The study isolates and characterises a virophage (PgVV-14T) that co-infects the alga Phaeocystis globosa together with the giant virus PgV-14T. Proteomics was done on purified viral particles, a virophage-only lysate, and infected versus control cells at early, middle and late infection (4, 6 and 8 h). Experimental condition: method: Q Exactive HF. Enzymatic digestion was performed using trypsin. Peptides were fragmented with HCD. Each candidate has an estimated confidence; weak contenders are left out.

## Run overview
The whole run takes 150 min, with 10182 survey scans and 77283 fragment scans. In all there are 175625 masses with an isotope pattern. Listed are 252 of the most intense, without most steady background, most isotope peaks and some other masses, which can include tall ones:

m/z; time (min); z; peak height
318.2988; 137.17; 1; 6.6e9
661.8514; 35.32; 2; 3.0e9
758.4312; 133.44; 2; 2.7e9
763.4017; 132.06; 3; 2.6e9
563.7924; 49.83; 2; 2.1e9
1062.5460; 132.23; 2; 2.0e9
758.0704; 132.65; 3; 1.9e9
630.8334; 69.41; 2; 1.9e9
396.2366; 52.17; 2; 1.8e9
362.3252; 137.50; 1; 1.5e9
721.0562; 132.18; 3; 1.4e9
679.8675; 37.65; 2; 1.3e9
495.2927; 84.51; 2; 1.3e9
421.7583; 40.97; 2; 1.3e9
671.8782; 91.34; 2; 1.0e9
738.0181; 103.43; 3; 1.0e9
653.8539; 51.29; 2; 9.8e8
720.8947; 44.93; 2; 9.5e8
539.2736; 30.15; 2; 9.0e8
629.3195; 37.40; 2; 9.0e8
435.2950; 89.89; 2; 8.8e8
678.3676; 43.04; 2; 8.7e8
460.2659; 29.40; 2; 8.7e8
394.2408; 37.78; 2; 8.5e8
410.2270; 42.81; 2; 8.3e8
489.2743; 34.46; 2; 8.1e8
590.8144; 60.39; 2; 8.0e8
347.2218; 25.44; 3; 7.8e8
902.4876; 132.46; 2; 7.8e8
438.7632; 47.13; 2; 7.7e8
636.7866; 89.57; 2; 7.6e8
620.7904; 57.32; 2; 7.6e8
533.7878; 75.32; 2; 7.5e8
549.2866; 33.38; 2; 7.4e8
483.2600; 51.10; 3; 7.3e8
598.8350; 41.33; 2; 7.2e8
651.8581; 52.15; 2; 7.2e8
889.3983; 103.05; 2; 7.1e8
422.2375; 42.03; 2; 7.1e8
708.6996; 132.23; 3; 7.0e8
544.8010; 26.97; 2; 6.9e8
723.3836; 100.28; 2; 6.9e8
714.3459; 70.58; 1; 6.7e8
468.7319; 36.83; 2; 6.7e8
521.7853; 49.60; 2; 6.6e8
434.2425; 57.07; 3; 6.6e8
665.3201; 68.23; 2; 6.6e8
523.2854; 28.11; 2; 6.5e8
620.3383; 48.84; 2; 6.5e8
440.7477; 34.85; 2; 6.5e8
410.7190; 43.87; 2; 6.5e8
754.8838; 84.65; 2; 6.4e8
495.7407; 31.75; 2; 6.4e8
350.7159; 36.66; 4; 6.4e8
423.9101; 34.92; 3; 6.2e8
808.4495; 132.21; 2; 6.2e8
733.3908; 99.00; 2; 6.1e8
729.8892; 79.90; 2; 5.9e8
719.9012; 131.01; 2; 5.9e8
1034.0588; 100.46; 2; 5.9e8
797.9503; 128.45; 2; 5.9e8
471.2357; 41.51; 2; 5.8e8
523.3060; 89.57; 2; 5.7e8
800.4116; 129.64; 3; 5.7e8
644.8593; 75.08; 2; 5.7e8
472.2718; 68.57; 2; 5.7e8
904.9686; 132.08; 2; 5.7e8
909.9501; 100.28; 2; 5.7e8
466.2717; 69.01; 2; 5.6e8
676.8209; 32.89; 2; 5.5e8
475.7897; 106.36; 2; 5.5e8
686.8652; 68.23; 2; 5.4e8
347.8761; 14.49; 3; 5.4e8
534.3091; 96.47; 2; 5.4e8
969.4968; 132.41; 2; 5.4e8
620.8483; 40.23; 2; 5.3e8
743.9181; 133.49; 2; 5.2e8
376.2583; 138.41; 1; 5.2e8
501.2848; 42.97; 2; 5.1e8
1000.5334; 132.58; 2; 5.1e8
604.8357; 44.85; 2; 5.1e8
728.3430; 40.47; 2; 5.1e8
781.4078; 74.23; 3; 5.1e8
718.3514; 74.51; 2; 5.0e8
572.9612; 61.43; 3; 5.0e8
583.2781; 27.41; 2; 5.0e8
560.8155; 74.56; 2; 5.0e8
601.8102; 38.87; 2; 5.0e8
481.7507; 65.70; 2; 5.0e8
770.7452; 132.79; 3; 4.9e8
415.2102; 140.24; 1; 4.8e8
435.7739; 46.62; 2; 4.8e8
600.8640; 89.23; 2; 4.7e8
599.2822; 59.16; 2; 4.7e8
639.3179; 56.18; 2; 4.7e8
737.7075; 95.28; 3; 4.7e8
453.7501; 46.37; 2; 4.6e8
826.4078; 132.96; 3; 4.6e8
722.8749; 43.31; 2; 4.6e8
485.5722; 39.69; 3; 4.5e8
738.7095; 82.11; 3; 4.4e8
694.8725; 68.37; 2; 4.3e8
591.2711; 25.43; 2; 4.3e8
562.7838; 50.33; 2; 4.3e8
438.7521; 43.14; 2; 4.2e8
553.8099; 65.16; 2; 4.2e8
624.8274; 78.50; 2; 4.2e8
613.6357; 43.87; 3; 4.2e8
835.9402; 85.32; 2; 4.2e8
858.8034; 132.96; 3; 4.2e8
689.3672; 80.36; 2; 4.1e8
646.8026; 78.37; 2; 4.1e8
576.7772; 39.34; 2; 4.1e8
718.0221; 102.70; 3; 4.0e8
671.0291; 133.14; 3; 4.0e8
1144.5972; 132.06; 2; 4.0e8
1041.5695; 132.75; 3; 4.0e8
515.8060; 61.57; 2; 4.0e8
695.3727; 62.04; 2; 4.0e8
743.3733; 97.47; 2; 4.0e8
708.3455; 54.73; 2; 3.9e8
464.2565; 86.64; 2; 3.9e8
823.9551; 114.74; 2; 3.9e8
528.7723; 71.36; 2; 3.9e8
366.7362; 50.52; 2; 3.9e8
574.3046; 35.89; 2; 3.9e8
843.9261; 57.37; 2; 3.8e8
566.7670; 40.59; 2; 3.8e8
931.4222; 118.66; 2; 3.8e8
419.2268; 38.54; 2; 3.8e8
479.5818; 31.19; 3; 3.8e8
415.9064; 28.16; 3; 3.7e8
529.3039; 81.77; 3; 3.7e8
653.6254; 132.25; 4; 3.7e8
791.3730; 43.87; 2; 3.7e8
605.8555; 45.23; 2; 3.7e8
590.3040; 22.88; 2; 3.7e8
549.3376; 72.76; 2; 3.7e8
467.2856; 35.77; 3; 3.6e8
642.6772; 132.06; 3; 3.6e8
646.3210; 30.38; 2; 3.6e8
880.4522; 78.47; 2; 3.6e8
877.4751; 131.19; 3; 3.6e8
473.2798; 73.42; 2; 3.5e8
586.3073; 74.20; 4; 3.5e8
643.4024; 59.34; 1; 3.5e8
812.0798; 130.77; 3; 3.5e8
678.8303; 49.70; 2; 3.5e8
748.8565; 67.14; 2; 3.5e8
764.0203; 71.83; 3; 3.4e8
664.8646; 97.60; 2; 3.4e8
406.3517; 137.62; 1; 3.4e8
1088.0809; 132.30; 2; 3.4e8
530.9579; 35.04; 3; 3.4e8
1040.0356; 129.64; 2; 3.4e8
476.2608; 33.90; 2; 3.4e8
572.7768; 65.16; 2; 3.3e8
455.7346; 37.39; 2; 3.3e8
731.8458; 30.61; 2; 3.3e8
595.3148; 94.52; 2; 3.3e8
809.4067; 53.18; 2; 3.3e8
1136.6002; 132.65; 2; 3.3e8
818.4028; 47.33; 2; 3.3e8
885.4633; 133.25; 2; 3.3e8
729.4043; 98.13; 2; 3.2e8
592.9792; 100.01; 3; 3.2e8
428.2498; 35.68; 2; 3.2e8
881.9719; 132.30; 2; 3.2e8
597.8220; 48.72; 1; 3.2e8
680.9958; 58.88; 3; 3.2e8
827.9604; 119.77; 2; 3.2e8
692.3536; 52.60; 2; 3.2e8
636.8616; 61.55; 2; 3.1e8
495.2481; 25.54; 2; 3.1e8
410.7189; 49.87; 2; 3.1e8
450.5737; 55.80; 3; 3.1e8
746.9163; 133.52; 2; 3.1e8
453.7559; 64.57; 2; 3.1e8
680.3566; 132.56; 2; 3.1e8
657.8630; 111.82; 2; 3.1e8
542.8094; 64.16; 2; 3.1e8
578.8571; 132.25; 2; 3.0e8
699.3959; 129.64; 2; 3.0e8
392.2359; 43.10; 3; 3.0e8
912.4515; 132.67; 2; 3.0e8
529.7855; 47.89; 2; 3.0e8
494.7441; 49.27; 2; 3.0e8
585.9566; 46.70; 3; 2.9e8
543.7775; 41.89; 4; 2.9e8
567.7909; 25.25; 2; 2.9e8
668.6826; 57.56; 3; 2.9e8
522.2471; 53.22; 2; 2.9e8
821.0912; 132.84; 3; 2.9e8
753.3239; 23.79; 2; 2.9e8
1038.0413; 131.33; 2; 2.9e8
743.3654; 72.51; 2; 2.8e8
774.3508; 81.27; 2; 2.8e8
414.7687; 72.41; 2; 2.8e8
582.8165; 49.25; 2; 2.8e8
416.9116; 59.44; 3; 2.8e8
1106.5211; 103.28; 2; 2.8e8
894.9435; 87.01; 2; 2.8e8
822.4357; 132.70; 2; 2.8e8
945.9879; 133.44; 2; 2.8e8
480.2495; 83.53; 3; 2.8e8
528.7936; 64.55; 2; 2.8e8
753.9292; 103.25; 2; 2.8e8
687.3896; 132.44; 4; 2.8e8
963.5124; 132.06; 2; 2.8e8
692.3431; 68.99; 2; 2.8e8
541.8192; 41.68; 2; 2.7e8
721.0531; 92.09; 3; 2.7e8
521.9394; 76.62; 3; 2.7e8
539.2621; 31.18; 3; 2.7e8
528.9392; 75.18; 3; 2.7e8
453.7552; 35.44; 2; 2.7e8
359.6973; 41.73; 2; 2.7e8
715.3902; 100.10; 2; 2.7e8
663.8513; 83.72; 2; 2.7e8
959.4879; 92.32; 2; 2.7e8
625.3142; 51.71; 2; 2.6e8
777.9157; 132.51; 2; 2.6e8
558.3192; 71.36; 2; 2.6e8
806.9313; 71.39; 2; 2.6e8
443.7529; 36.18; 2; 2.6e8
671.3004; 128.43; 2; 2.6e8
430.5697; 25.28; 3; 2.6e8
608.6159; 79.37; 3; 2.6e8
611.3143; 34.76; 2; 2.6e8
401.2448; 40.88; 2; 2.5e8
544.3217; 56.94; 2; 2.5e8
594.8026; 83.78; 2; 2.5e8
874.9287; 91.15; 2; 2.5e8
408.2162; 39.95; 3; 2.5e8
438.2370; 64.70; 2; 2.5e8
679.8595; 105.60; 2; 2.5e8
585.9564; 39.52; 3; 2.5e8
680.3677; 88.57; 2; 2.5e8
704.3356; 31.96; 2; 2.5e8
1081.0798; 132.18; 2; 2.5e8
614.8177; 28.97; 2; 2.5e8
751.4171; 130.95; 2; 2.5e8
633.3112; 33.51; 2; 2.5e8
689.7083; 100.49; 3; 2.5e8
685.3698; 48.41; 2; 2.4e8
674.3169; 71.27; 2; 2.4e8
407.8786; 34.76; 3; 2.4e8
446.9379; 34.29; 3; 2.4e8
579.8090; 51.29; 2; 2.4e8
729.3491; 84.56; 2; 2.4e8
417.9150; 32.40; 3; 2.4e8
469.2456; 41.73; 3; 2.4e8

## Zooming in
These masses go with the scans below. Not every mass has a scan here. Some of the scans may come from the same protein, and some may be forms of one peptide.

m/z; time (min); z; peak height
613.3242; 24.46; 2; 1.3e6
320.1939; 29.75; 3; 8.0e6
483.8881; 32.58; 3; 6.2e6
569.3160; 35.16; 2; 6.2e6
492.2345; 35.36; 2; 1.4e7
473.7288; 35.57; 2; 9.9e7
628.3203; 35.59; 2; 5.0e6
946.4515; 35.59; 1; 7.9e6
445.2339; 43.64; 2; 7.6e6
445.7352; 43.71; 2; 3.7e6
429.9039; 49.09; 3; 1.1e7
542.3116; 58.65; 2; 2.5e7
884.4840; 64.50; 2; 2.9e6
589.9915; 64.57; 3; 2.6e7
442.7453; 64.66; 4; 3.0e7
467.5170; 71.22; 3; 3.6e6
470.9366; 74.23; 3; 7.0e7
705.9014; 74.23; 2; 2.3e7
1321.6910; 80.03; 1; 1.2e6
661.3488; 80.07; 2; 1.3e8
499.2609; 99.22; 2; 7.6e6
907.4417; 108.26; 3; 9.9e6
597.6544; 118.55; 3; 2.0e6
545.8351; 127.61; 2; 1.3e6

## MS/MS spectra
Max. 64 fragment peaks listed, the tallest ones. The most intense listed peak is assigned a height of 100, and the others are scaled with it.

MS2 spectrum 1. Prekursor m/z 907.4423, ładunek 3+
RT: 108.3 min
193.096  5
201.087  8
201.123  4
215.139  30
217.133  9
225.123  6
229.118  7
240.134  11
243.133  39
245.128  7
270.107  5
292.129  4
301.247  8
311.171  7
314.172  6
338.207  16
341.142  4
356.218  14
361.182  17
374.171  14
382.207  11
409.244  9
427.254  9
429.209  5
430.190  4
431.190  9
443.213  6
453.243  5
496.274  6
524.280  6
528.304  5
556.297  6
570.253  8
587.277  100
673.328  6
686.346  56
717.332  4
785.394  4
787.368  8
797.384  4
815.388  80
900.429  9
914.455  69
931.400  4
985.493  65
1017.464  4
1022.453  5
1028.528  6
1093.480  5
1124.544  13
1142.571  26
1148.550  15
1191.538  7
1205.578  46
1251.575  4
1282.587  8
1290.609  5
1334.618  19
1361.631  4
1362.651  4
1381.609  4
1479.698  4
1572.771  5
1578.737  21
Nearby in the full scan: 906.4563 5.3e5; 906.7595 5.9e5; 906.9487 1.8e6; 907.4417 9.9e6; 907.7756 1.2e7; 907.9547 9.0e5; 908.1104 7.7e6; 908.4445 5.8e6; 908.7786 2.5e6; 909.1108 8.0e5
Possible identities:
- ELLAESAADKNPFEGYAVEVPEGER - very high, 99%
Ions assigned: 361.18 -> y3 | 587.28 -> y5 | 686.35 -> y6 | 815.39 -> y7 | 914.46 -> y8 | 985.49 -> y9 | 1148.55 -> y10 | 1205.58 -> y11 | 1334.62 -> y12 | 1578.74 -> y14 | 243.13 -> b2 | 356.22 -> b3 | 427.25 -> b4 | 556.30 -> b5 | 900.43 -> b9 | 1028.53 -> b10 | 1142.57 -> b11 | 570.25 -> y5-NH3 | 797.38 -> y7-H2O | 225.12 -> b2-H2O | 338.21 -> b3-H2O | 409.24 -> b4-H2O | 215.14 -> a2 | 528.30 -> a5 | 201.09 -> int AE | 201.12 -> int VE-CO | 217.13 -> int PF-CO | 229.12 -> int VE | 245.13 -> int PF | 292.13 -> int GYA | 314.17 -> int LAE | 374.17 -> int PFE | 429.21 -> int ADKN | 431.19 -> int PFEG

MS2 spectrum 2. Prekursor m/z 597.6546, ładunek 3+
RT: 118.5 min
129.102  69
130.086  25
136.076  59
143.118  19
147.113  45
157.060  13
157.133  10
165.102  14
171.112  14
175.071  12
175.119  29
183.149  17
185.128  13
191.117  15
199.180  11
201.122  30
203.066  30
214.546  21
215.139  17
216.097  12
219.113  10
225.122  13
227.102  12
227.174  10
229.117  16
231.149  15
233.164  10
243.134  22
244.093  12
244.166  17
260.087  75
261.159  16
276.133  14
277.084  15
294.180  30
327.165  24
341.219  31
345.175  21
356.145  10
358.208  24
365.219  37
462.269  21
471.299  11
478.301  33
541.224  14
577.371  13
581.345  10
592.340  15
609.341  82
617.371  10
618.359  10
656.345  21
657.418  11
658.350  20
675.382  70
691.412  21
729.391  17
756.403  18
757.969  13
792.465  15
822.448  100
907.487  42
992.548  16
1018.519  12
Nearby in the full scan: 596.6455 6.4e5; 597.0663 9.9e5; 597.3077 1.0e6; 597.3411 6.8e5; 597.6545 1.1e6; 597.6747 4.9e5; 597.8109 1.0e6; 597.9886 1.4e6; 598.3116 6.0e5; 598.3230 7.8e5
Possible identities:
- KYVAFFQDTNVLAFK - very high, 99%
Ions assigned: 147.11 -> y1 | 294.18 -> y2 | 365.22 -> y3 | 478.30 -> y4 | 577.37 -> y5 | 691.41 -> y6 | 792.47 -> y7 | 907.49 -> y8 | 462.27 -> b4 | 609.34 -> b5 | 756.40 -> b6 | 129.10 -> y1-H2O | 130.09 -> y1-NH3 | 1018.52 -> y9-NH3 | 656.35 -> y11-H2O^2 | 581.35 -> a5 | 136.08 -> imm Y

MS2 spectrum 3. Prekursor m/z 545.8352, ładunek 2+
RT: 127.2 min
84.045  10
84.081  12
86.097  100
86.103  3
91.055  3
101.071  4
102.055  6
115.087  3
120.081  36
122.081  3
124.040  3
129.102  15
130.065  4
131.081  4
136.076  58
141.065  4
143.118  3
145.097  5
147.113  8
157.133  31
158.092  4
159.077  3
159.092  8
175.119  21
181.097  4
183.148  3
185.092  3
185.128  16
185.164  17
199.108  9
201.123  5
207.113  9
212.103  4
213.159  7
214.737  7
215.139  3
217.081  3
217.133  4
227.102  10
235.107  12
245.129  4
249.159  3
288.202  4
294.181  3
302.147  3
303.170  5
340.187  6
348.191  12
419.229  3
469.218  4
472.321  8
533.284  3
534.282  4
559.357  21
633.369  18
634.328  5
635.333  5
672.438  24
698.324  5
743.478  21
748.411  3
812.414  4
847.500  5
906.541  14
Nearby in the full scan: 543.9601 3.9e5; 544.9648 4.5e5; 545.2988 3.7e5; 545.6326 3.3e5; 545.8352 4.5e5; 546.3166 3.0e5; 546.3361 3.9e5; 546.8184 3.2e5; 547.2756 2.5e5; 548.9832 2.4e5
Possible identities:
- ALYALSALLR - very high, 99%
Ions assigned: 175.12 -> y1 | 288.20 -> y2 | 472.32 -> y4 | 559.36 -> y5 | 672.44 -> y6 | 743.48 -> y7 | 906.54 -> y8 | 185.13 -> b2 | 348.19 -> b3 | 419.23 -> b4 | 158.09 -> y1-NH3 | 157.13 -> a2 | 131.08 -> int SA-CO | 141.07 -> int SA-H2O | 159.08 -> int SA | 201.12 -> int LS | 207.11 -> int YA-CO | 235.11 -> int YA | 86.10 -> imm L/I | 136.08 -> imm Y

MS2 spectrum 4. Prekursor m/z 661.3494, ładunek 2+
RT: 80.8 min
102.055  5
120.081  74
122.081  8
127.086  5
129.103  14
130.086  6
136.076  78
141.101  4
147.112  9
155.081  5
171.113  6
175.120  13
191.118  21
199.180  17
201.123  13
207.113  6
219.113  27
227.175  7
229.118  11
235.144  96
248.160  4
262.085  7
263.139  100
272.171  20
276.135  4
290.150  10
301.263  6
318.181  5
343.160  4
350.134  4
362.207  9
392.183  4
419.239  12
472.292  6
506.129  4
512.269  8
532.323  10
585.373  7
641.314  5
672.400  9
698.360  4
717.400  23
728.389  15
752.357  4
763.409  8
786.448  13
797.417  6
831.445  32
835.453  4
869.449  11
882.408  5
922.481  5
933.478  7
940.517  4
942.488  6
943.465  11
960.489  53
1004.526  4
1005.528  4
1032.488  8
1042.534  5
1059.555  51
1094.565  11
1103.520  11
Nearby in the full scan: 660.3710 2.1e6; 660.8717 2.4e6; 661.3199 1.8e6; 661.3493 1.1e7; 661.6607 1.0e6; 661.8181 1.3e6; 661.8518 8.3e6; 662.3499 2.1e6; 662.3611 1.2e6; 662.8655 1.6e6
Possible identities:
- LGFAM(+15.99)NSLTVPR - very high, 99%
Ions assigned: 175.12 -> y1 | 272.17 -> y2 | 472.29 -> y4 | 585.37 -> y5 | 672.40 -> y6 | 786.45 -> y7 | 933.48 -> y8 | 1004.53 -> y9 | 171.11 -> b2 | 318.18 -> b3 | 940.52 -> y9-CH4SO | 120.08 -> imm F | 1005.53 -> y9 iso1

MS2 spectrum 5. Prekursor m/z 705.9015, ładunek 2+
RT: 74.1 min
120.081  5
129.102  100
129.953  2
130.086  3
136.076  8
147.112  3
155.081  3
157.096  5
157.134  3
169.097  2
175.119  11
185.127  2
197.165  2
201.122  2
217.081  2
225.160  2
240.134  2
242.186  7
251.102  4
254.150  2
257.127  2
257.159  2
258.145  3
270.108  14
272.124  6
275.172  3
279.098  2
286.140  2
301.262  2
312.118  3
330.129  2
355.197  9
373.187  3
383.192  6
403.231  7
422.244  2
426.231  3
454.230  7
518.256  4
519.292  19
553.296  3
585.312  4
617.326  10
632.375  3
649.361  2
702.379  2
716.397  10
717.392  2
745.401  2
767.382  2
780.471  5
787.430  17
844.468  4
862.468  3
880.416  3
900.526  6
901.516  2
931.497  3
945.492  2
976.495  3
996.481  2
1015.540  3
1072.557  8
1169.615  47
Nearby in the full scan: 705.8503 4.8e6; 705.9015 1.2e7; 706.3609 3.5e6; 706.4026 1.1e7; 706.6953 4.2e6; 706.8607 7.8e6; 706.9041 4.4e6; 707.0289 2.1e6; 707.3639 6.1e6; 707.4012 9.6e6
Possible identities:
- IKPGDIAVVDIDR - very high, 99%
Ions assigned: 175.12 -> y1 | 403.23 -> y3 | 518.26 -> y4 | 617.33 -> y5 | 716.40 -> y6 | 787.43 -> y7 | 900.53 -> y8 | 1015.54 -> y9 | 1072.56 -> y10 | 1169.62 -> y11 | 585.31 -> y11^2 | 649.36 -> y12^2 | 242.19 -> b2 | 225.16 -> b2-NH3 | 270.11 -> int PGD | 286.14 -> int GDI | 383.19 -> int PGDI | 454.23 -> int PGDIA | 553.30 -> int PGDIAV

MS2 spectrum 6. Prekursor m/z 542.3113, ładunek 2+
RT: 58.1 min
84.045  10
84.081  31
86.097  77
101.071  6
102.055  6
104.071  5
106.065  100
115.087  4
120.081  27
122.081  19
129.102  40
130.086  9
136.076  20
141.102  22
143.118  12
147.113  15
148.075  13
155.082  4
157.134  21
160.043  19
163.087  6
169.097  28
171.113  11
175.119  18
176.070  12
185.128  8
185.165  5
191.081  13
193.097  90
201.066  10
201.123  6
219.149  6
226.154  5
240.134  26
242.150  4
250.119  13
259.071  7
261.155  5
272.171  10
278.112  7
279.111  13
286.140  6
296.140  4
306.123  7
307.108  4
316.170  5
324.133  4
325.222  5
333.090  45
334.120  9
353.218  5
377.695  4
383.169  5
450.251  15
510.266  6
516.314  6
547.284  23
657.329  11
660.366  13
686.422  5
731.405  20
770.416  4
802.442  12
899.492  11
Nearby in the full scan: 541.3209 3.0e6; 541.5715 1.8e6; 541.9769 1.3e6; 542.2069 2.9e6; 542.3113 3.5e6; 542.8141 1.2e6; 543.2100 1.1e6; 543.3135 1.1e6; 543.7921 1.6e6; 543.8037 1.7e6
Possible identities:
- ALPAALGVSER - very high, 99%
Ions assigned: 175.12 -> y1 | 547.28 -> y5 | 660.37 -> y6 | 731.41 -> y7 | 802.44 -> y8 | 899.49 -> y9 | 450.25 -> y9^2 | 185.13 -> b2 | 353.22 -> b4 | 157.13 -> a2 | 325.22 -> a4 | 240.13 -> int PAA | 242.15 -> int ALG | 84.05 -> imm E-H2O | 86.10 -> imm L/I | 102.06 -> imm E

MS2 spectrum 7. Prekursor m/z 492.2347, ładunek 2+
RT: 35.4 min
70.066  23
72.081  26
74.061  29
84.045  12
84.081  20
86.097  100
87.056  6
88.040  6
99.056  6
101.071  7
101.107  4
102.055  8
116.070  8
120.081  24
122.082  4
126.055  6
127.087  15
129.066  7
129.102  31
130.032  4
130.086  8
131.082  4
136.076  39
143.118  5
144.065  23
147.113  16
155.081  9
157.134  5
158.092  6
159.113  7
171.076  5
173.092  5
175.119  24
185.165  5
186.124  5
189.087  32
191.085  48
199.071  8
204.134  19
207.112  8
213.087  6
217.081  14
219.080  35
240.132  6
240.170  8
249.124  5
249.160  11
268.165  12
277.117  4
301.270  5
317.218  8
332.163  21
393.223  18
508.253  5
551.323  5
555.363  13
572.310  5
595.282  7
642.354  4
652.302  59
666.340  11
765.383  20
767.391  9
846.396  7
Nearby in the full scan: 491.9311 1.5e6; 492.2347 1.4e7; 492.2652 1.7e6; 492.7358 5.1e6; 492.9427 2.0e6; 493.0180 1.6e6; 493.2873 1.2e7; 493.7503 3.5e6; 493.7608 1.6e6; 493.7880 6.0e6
Possible identities:
- M(+15.99)AIGSDAFR - very high, 99%
Ions assigned: 175.12 -> y1 | 393.22 -> y3 | 508.25 -> y4 | 595.28 -> y5 | 652.30 -> y6 | 765.38 -> y7 | 219.08 -> b2 | 332.16 -> b3 | 158.09 -> y1-NH3 | 155.08 -> b2-CH4SO | 268.17 -> b3-CH4SO | 191.09 -> a2 | 86.10 -> imm L/I | 88.04 -> imm D | 120.08 -> imm F

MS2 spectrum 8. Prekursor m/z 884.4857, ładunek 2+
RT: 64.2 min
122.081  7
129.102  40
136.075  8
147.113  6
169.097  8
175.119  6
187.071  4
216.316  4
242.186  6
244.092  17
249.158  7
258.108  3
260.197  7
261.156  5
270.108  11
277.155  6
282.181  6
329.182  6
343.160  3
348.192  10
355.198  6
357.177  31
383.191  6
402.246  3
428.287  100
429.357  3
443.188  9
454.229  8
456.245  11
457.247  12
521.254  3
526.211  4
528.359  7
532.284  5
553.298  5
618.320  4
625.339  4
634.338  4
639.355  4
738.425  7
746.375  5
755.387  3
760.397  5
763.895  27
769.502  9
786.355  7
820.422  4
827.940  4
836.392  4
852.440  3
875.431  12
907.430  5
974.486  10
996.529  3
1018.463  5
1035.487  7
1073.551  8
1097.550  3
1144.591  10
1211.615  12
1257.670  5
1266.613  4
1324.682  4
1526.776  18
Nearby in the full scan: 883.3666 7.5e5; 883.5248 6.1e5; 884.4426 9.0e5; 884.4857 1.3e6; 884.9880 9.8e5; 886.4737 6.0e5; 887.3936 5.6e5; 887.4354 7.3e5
Compared with scan 5, the neutral mass is about 357.17 Da heavier. The peaks in common include that scan's b2. Shifted by that mass: scan 5's y1 to 532.28 (y4 here), y3 to 760.40 (y6 here), y4 to 875.43 (y7 here), y5 to 974.49 (y8 here), y6 to 1073.55 (y9 here).
Possible identities:
- IKPGDIAVVDIDRDNK - very high, 99%
Ions assigned: 147.11 -> y1 | 261.16 -> y2 | 532.28 -> y4 | 760.40 -> y6 | 875.43 -> y7 | 974.49 -> y8 | 1073.55 -> y9 | 1144.59 -> y10 | 1257.67 -> y11 | 1526.78 -> y14 | 763.90 -> y14^2 | 827.94 -> y15^2 | 242.19 -> b2 | 129.10 -> y1-H2O | 755.39 -> y14-NH3^2 | 270.11 -> int PGD | 357.18 -> int GDIA | 383.19 -> int PGDI | 454.23 -> int PGDIA | 553.30 -> int PGDIAV

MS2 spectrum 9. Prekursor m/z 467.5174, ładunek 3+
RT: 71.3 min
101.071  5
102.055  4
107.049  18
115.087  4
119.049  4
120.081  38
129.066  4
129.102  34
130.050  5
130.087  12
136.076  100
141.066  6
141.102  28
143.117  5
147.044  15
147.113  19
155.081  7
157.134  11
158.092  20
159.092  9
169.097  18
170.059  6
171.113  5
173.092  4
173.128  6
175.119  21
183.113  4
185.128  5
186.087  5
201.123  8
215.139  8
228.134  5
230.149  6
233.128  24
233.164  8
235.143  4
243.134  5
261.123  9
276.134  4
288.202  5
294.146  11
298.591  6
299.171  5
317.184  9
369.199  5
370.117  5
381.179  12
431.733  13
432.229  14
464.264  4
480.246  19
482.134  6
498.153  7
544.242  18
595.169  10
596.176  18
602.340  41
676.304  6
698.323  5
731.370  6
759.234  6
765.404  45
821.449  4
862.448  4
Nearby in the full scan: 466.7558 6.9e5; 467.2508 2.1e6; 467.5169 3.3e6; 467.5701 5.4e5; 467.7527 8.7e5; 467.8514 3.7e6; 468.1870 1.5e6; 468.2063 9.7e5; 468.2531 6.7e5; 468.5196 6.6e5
Possible identities: unidentified

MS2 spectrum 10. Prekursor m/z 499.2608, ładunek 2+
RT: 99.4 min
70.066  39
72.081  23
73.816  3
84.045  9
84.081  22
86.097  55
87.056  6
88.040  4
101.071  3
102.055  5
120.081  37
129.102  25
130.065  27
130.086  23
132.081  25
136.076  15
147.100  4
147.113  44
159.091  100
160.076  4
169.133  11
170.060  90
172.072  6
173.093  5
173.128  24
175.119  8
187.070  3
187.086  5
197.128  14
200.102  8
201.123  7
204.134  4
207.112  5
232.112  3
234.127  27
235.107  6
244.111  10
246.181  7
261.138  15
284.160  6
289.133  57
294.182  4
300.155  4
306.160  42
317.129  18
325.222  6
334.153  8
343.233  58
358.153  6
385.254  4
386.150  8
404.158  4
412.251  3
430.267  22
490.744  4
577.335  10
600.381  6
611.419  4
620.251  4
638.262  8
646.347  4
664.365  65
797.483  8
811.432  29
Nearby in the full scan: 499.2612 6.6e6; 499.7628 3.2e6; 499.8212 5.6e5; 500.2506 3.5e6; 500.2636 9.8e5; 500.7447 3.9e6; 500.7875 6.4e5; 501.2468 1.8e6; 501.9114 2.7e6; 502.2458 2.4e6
Possible identities:
- WFSFSPVK - very high, 99%
Ions assigned: 147.11 -> y1 | 246.18 -> y2 | 343.23 -> y3 | 430.27 -> y4 | 577.34 -> y5 | 664.37 -> y6 | 811.43 -> y7 | 334.15 -> b2 | 129.10 -> y1-H2O | 130.09 -> y1-NH3 | 325.22 -> y3-H2O | 412.25 -> y4-H2O | 646.35 -> y6-H2O | 306.16 -> a2 | 490.74 -> parent-NH3^2 | 169.13 -> int PV-CO | 197.13 -> int PV | 207.11 -> int FS-CO | 235.11 -> int FS | 284.16 -> int SPV | 70.07 -> imm P | 72.08 -> imm V | 84.08 -> imm K-NH3 | 120.08 -> imm F | 159.09 -> imm W

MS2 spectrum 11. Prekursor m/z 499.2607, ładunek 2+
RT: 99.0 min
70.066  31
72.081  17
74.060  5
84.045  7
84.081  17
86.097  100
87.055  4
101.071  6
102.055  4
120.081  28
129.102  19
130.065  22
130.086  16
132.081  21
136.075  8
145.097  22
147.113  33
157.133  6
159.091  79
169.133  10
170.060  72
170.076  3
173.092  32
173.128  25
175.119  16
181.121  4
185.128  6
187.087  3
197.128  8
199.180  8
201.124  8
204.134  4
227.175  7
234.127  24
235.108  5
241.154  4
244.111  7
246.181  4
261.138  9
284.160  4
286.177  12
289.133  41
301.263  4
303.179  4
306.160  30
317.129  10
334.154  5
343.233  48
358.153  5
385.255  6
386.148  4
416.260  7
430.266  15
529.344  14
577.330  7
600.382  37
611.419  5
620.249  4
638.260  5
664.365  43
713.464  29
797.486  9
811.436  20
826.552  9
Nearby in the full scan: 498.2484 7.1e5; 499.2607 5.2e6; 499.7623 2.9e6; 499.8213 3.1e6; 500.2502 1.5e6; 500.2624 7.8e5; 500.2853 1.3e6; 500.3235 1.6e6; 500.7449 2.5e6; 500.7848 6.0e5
Same precursor as scan 10 and at about the same time. Shared peaks include scan 10's b2, y1, y2, y3, y4, y5, y6 and y7.
Possible identities:
- WFSFSPVK - very high, 99%
Ions assigned: 147.11 -> y1 | 246.18 -> y2 | 343.23 -> y3 | 430.27 -> y4 | 577.33 -> y5 | 664.37 -> y6 | 811.44 -> y7 | 334.15 -> b2 | 129.10 -> y1-H2O | 130.09 -> y1-NH3 | 306.16 -> a2 | 284.16 -> int SPV | 70.07 -> imm P | 72.08 -> imm V | 84.08 -> imm K-NH3 | 120.08 -> imm F | 159.09 -> imm W

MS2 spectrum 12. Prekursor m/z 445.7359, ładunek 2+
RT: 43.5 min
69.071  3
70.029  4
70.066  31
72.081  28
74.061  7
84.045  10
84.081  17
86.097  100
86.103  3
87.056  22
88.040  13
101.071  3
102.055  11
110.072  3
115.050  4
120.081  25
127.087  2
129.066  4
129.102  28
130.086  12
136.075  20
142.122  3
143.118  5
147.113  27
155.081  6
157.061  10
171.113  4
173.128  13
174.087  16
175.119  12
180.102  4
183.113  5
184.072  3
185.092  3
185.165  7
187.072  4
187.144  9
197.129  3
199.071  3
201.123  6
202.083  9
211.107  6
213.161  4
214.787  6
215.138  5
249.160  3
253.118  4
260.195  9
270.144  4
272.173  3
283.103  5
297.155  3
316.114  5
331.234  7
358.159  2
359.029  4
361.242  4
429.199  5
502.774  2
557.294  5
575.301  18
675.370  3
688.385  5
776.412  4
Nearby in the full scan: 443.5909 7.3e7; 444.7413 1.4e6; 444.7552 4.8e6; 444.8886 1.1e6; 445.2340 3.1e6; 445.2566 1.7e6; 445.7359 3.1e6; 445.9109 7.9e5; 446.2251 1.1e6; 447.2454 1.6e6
Possible identities:
- NSIEDALK as its M+1 isotope - very high, 99%
Ions assigned: 147.11 -> y1 | 260.20 -> y2 | 331.23 -> y3 | 575.30 -> y5 | 688.39 -> y6 | 202.08 -> b2 | 129.10 -> y1-H2O | 130.09 -> y1-NH3 | 557.29 -> y5-H2O | 184.07 -> b2-H2O | 297.16 -> b3-H2O | 87.06 -> a1 | 174.09 -> a2 | 316.11 -> int EDA | 358.16 -> int IED | 429.20 -> int IEDA | 84.05 -> imm E-H2O | 84.08 -> imm K-NH3 | 86.10 -> imm L/I | 88.04 -> imm D | 102.06 -> imm E

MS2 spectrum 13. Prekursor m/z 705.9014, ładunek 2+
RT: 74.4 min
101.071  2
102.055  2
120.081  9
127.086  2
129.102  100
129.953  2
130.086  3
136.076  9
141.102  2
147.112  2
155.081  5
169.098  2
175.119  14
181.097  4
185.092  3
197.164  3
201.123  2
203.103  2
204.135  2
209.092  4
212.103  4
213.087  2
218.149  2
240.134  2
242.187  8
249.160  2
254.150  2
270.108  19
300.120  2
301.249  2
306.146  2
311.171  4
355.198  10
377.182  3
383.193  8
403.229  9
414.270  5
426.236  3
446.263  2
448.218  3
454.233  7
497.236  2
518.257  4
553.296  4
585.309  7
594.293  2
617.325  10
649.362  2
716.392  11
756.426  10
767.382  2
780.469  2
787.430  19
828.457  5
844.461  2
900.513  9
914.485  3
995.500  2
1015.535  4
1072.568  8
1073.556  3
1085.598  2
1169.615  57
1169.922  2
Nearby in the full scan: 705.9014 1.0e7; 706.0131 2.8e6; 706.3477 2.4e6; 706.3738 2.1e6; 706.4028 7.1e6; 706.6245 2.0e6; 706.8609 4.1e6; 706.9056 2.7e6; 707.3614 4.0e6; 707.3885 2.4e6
The same precursor as scan 5 and at about the same time. Shared peaks include scan 5's y6, y7, y8, y9, y10, y11, y11^2 and y12^2.
Possible identities:
- IKPGDIAVVDIDR - very high, 99%
Ions assigned: 175.12 -> y1 | 403.23 -> y3 | 518.26 -> y4 | 617.33 -> y5 | 716.39 -> y6 | 787.43 -> y7 | 900.51 -> y8 | 1015.54 -> y9 | 1072.57 -> y10 | 1169.62 -> y11 | 585.31 -> y11^2 | 649.36 -> y12^2 | 242.19 -> b2 | 270.11 -> int PGD | 383.19 -> int PGDI | 553.30 -> int PGDIAV

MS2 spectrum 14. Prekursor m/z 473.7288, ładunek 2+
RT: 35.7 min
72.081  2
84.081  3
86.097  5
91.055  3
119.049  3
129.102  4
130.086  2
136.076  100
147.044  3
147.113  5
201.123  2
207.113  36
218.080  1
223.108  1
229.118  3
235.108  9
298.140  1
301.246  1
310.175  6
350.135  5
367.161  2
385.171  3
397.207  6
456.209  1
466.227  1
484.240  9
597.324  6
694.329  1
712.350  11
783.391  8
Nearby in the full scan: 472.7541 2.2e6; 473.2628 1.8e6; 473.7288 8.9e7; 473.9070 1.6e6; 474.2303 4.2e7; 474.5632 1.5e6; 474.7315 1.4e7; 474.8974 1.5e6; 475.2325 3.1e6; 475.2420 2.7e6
Possible identities:
- YADLSSYK - very high, 99%
Ions assigned: 147.11 -> y1 | 310.18 -> y2 | 397.21 -> y3 | 484.24 -> y4 | 597.32 -> y5 | 712.35 -> y6 | 783.39 -> y7 | 235.11 -> b2 | 350.14 -> b3 | 129.10 -> y1-H2O | 130.09 -> y1-NH3 | 466.23 -> y4-H2O | 207.11 -> a2 | 201.12 -> int LS | 229.12 -> int DL | 84.08 -> imm K-NH3 | 86.10 -> imm L/I | 136.08 -> imm Y

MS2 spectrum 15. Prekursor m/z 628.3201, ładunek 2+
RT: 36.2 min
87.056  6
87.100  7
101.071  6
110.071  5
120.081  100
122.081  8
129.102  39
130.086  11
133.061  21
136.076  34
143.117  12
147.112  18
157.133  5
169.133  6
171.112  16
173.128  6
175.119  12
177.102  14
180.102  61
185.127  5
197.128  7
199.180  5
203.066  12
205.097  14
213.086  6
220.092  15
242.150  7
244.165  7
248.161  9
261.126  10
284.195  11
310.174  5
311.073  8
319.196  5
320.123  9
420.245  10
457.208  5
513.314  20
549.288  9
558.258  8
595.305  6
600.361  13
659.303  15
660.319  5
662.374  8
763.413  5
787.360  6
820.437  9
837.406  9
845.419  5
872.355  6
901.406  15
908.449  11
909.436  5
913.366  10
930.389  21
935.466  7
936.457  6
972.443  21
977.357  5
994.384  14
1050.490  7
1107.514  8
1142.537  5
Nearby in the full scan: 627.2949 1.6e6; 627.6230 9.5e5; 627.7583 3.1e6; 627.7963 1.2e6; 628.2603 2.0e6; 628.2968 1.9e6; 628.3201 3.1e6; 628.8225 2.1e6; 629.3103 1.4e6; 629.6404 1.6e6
Possible identities:
- IGIANQTTM(+15.99)YK - very high, 99%
Ions assigned: 147.11 -> y1 | 310.17 -> y2 | 457.21 -> y3 | 558.26 -> y4 | 659.30 -> y5 | 787.36 -> y6 | 901.41 -> y7 | 972.44 -> y8 | 1142.54 -> y10 | 171.11 -> b2 | 284.20 -> b3 | 129.10 -> y1-H2O | 130.09 -> y1-NH3 | 595.31 -> y5-CH4SO | 837.41 -> y7-CH4SO | 143.12 -> a2 | 242.15 -> int GIA | 87.06 -> imm N | 101.07 -> imm Q | 136.08 -> imm Y

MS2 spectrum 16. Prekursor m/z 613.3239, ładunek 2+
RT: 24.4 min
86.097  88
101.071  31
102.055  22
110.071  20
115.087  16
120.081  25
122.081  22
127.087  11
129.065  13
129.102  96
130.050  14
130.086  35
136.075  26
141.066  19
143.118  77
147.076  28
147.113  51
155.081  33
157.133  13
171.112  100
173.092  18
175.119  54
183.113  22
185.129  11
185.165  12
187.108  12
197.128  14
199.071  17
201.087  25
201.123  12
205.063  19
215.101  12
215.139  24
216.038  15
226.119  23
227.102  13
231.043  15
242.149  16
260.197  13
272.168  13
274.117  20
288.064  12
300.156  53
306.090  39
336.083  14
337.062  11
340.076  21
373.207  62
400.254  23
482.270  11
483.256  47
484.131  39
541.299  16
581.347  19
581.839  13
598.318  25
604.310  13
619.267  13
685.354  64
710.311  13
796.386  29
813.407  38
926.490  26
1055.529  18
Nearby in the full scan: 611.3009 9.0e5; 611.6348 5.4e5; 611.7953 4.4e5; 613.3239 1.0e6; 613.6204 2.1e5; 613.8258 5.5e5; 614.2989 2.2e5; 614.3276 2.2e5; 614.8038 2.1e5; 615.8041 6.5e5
Possible identities:
- VAELQSGPAPEK - very high, 99%
Ions assigned: 147.11 -> y1 | 373.21 -> y3 | 598.32 -> y6 | 813.41 -> y8 | 926.49 -> y9 | 1055.53 -> y10 | 171.11 -> b2 | 300.16 -> b3 | 541.30 -> b5 | 685.35 -> b7 | 129.10 -> y1-H2O | 130.09 -> y1-NH3 | 796.39 -> y8-NH3 | 143.12 -> a2 | 226.12 -> int GPA | 86.10 -> imm L/I | 101.07 -> imm Q | 102.06 -> imm E

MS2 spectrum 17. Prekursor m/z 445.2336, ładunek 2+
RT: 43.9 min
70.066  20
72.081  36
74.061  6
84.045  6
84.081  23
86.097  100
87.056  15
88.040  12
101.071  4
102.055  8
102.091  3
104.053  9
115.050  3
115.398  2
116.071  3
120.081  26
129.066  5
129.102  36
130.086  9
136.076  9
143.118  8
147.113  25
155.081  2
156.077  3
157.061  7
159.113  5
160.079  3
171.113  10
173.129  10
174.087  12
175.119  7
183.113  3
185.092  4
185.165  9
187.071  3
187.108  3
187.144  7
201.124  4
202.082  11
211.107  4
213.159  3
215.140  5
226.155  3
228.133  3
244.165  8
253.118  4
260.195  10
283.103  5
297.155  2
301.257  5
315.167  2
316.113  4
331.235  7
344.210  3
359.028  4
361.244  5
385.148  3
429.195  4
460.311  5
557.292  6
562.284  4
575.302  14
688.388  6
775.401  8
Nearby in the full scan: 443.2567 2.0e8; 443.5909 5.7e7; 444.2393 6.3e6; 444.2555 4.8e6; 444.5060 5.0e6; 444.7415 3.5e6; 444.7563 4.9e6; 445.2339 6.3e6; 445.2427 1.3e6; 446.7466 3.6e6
Possible identities:
- NSIEDALK - very high, 99%
Ions assigned: 147.11 -> y1 | 260.20 -> y2 | 331.24 -> y3 | 575.30 -> y5 | 688.39 -> y6 | 202.08 -> b2 | 315.17 -> b3 | 129.10 -> y1-H2O | 130.09 -> y1-NH3 | 557.29 -> y5-H2O | 297.16 -> b3-H2O | 87.06 -> a1 | 174.09 -> a2 | 316.11 -> int EDA | 429.20 -> int IEDA | 84.05 -> imm E-H2O | 84.08 -> imm K-NH3 | 86.10 -> imm L/I | 88.04 -> imm D | 102.06 -> imm E

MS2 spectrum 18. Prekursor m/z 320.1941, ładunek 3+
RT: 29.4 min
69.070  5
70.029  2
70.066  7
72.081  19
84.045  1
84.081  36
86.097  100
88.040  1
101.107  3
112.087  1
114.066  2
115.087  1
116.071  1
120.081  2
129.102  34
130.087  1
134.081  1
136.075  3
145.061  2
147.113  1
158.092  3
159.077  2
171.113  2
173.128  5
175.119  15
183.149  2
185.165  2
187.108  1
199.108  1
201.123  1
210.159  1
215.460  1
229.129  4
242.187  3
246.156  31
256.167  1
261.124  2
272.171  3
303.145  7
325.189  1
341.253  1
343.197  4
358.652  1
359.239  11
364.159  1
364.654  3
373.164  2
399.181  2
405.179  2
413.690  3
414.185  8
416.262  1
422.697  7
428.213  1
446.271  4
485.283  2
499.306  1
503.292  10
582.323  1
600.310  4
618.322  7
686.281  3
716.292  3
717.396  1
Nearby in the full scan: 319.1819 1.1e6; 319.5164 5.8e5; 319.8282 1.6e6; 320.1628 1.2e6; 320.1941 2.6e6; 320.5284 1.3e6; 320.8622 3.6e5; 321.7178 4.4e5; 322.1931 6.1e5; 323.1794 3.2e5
Possible identities:
- KLDVSAVAR - moderate, 80%
- KLVDSAVAR - very low, 10%
- KDVLEKAR - very low, 5%
Ions assigned for the first candidate: 175.12 -> y1 | 246.16 -> y2 | 416.26 -> y4 | 503.29 -> y5 | 717.40 -> y7 | 242.19 -> b2 | 158.09 -> y1-NH3 | 229.13 -> y2-NH3 | 485.28 -> y5-H2O | 101.11 -> a1 | 159.08 -> int SA | 171.11 -> int AV | 187.11 -> int VS | 72.08 -> imm V | 84.08 -> imm K-NH3 | 86.10 -> imm L/I | 88.04 -> imm D | 112.09 -> imm R-NH3

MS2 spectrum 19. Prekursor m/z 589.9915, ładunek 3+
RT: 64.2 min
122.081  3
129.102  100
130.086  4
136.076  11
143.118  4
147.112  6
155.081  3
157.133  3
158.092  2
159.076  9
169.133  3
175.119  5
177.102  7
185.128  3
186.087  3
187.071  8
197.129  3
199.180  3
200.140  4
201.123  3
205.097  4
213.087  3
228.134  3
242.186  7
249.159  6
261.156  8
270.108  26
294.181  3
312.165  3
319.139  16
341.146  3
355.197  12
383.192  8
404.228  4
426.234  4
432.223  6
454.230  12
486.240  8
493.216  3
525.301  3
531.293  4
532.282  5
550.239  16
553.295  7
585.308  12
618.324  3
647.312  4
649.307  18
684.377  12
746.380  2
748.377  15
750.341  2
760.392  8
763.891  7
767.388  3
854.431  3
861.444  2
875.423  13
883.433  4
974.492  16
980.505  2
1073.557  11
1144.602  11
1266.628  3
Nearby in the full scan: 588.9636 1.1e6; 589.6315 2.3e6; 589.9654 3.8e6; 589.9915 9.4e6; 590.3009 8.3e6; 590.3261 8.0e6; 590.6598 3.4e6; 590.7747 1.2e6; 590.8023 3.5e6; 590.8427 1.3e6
The same neutral mass as scan 8, in a different charge state and at about the same time. Recurring here: that scan's y2, y4, y6, y7, y8, y9, y10 and y14^2.
Possible identities:
- IKPGDIAVVDIDRDNK - very high, 99%
Ions assigned: 147.11 -> y1 | 261.16 -> y2 | 532.28 -> y4 | 647.31 -> y5 | 760.39 -> y6 | 875.42 -> y7 | 974.49 -> y8 | 1073.56 -> y9 | 1144.60 -> y10 | 763.89 -> y14^2 | 242.19 -> b2 | 129.10 -> y1-H2O | 130.09 -> y1-NH3
Another precursor seems to contribute: GFNLVVGGGM(+15.99)GR, charge 2, m/z 590.30; its peaks: 175.12 -> y1 | 205.10 -> b2 | 319.14 -> b3 | 432.22 -> b4 | 493.22 -> y5 | 531.29 -> b5 | 550.24 -> y6 | 649.31 -> y7 | 748.38 -> y8

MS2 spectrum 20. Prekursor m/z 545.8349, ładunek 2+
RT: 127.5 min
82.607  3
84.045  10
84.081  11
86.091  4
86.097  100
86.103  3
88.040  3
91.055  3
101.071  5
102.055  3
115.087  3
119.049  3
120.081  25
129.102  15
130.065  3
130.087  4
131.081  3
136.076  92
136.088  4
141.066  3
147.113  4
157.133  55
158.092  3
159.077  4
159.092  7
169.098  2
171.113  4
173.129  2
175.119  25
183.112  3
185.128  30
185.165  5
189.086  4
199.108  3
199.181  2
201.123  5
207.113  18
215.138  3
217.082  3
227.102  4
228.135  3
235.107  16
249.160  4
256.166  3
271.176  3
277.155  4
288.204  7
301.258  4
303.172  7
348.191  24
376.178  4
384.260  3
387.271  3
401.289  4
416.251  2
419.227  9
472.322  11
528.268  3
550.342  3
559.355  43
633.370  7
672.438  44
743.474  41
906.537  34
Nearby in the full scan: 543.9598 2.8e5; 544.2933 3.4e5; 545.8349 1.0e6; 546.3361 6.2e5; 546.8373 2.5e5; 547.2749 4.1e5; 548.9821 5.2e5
Same precursor as scan 3 and at about the same time. Recurring here: that scan's b4, y1, y2, y4, y5, y6, y7 and y8.
Possible identities:
- ALYALSALLR - very high, 99%
Ions assigned: 175.12 -> y1 | 288.20 -> y2 | 401.29 -> y3 | 472.32 -> y4 | 559.36 -> y5 | 672.44 -> y6 | 743.47 -> y7 | 906.54 -> y8 | 185.13 -> b2 | 348.19 -> b3 | 419.23 -> b4 | 158.09 -> y1-NH3 | 271.18 -> y2-NH3 | 384.26 -> y3-NH3 | 157.13 -> a2 | 131.08 -> int SA-CO | 141.07 -> int SA-H2O | 159.08 -> int SA | 173.13 -> int LS-CO | 183.11 -> int LS-H2O | 201.12 -> int LS | 207.11 -> int YA-CO | 235.11 -> int YA | 249.16 -> int LY-CO | 277.16 -> int LY | 86.10 -> imm L/I | 136.08 -> imm Y

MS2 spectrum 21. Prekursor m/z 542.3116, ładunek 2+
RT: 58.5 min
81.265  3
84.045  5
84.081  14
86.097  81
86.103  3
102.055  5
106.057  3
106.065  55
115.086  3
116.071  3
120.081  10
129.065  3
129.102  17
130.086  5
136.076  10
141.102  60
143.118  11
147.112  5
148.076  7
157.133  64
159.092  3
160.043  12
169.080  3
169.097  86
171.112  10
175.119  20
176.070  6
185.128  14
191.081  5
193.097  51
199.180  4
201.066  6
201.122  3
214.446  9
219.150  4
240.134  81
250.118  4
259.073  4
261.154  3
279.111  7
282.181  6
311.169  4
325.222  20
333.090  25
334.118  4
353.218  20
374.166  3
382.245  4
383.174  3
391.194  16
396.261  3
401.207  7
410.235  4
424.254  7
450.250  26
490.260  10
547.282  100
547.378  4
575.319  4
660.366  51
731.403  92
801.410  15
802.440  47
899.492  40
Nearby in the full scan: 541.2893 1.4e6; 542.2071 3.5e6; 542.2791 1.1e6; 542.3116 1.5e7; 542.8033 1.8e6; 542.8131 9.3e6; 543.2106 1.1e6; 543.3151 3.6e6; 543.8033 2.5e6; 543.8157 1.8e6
Same precursor as scan 6 and at about the same time. Recurring here: that scan's b4, y1, y5, y6, y7, y8, y9 and y9^2.
Possible identities:
- ALPAALGVSER - very high, 99%
Ions assigned: 175.12 -> y1 | 391.19 -> y3 | 490.26 -> y4 | 547.28 -> y5 | 660.37 -> y6 | 731.40 -> y7 | 802.44 -> y8 | 899.49 -> y9 | 450.25 -> y9^2 | 185.13 -> b2 | 282.18 -> b3 | 353.22 -> b4 | 424.25 -> b5 | 374.17 -> y3-NH3 | 157.13 -> a2 | 325.22 -> a4 | 396.26 -> a5 | 141.10 -> int PA-CO | 143.12 -> int LG-CO | 169.10 -> int PA | 171.11 -> int LG | 240.13 -> int PAA | 84.05 -> imm E-H2O | 86.10 -> imm L/I | 102.06 -> imm E

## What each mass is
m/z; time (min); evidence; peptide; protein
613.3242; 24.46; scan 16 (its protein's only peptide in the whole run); VAELQSGPAPEK; ABC transporter domain-containing protein (A0A7S0ER88) (rests on one peptide)
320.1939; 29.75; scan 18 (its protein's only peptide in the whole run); KLDVSAVAR (uncertain); DUF5880 domain-containing protein (A0A7S0HWR1), if the peptide is right (rests on one peptide)
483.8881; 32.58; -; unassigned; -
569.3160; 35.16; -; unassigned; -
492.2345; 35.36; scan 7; M(+15.99)AIGSDAFR; UTP-monosaccharide-1-phosphate uridylyltransferase (A0A7S0I373)
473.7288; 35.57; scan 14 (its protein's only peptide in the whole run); YADLSSYK; Chlorophyll a-b binding protein, chloroplastic (A0A7S0E8X2) (rests on one peptide)
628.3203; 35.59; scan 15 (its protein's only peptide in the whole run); IGIANQTTM(+15.99)YK; 4-hydroxy-3-methylbut-2-enyl diphosphate reductase (A0A7S0HRA5) (rests on one peptide)
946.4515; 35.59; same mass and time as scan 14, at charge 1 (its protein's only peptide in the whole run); YADLSSYK; Chlorophyll a-b binding protein, chloroplastic (A0A7S0E8X2) (rests on one peptide)
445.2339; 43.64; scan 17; NSIEDALK; UTP-monosaccharide-1-phosphate uridylyltransferase (A0A7S0I373)
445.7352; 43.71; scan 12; NSIEDALK as its M+1 isotope; UTP-monosaccharide-1-phosphate uridylyltransferase (A0A7S0I373)
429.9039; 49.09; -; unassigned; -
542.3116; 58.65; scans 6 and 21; ALPAALGVSER; UTP-monosaccharide-1-phosphate uridylyltransferase (A0A7S0I373)
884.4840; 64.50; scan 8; IKPGDIAVVDIDRDNK; clpC
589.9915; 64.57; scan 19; IKPGDIAVVDIDRDNK; clpC
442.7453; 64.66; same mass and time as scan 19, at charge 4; IKPGDIAVVDIDRDNK; clpC
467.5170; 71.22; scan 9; unassigned; -
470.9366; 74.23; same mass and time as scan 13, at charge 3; IKPGDIAVVDIDR; clpC
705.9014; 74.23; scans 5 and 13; IKPGDIAVVDIDR; clpC
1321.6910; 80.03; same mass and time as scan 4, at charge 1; LGFAM(+15.99)NSLTVPR; UTP-monosaccharide-1-phosphate uridylyltransferase (A0A7S0I373)
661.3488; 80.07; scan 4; LGFAM(+15.99)NSLTVPR; UTP-monosaccharide-1-phosphate uridylyltransferase (A0A7S0I373)
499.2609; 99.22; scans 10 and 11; WFSFSPVK; UTP-monosaccharide-1-phosphate uridylyltransferase (A0A7S0I373)
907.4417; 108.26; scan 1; ELLAESAADKNPFEGYAVEVPEGER; UTP-monosaccharide-1-phosphate uridylyltransferase (A0A7S0I373)
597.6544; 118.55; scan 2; KYVAFFQDTNVLAFK; UTP-monosaccharide-1-phosphate uridylyltransferase (A0A7S0I373)
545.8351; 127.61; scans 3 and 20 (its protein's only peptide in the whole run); ALYALSALLR; Protein HGH1 homolog (A0A7S0DYF9) (rests on one peptide)

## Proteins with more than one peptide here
- Scans 1, 2, 4, 6, 7, 10, 11, 12, 17 and 21: 7 peptides of UTP-monosaccharide-1-phosphate uridylyltransferase (PANT1444_LOCUS20004, A0A7S0I373, Phaeocystis antarctica). These scans cover residues 139-172, 326-363 and 488-503 of its 685 residues.
- Scans 5, 8, 13 and 19: 2 peptides of Clp protease ATP binding subunit (clpC, R9ZTU6, Phaeocystis globosa). These scans cover residues 795-810 of its 830 residues.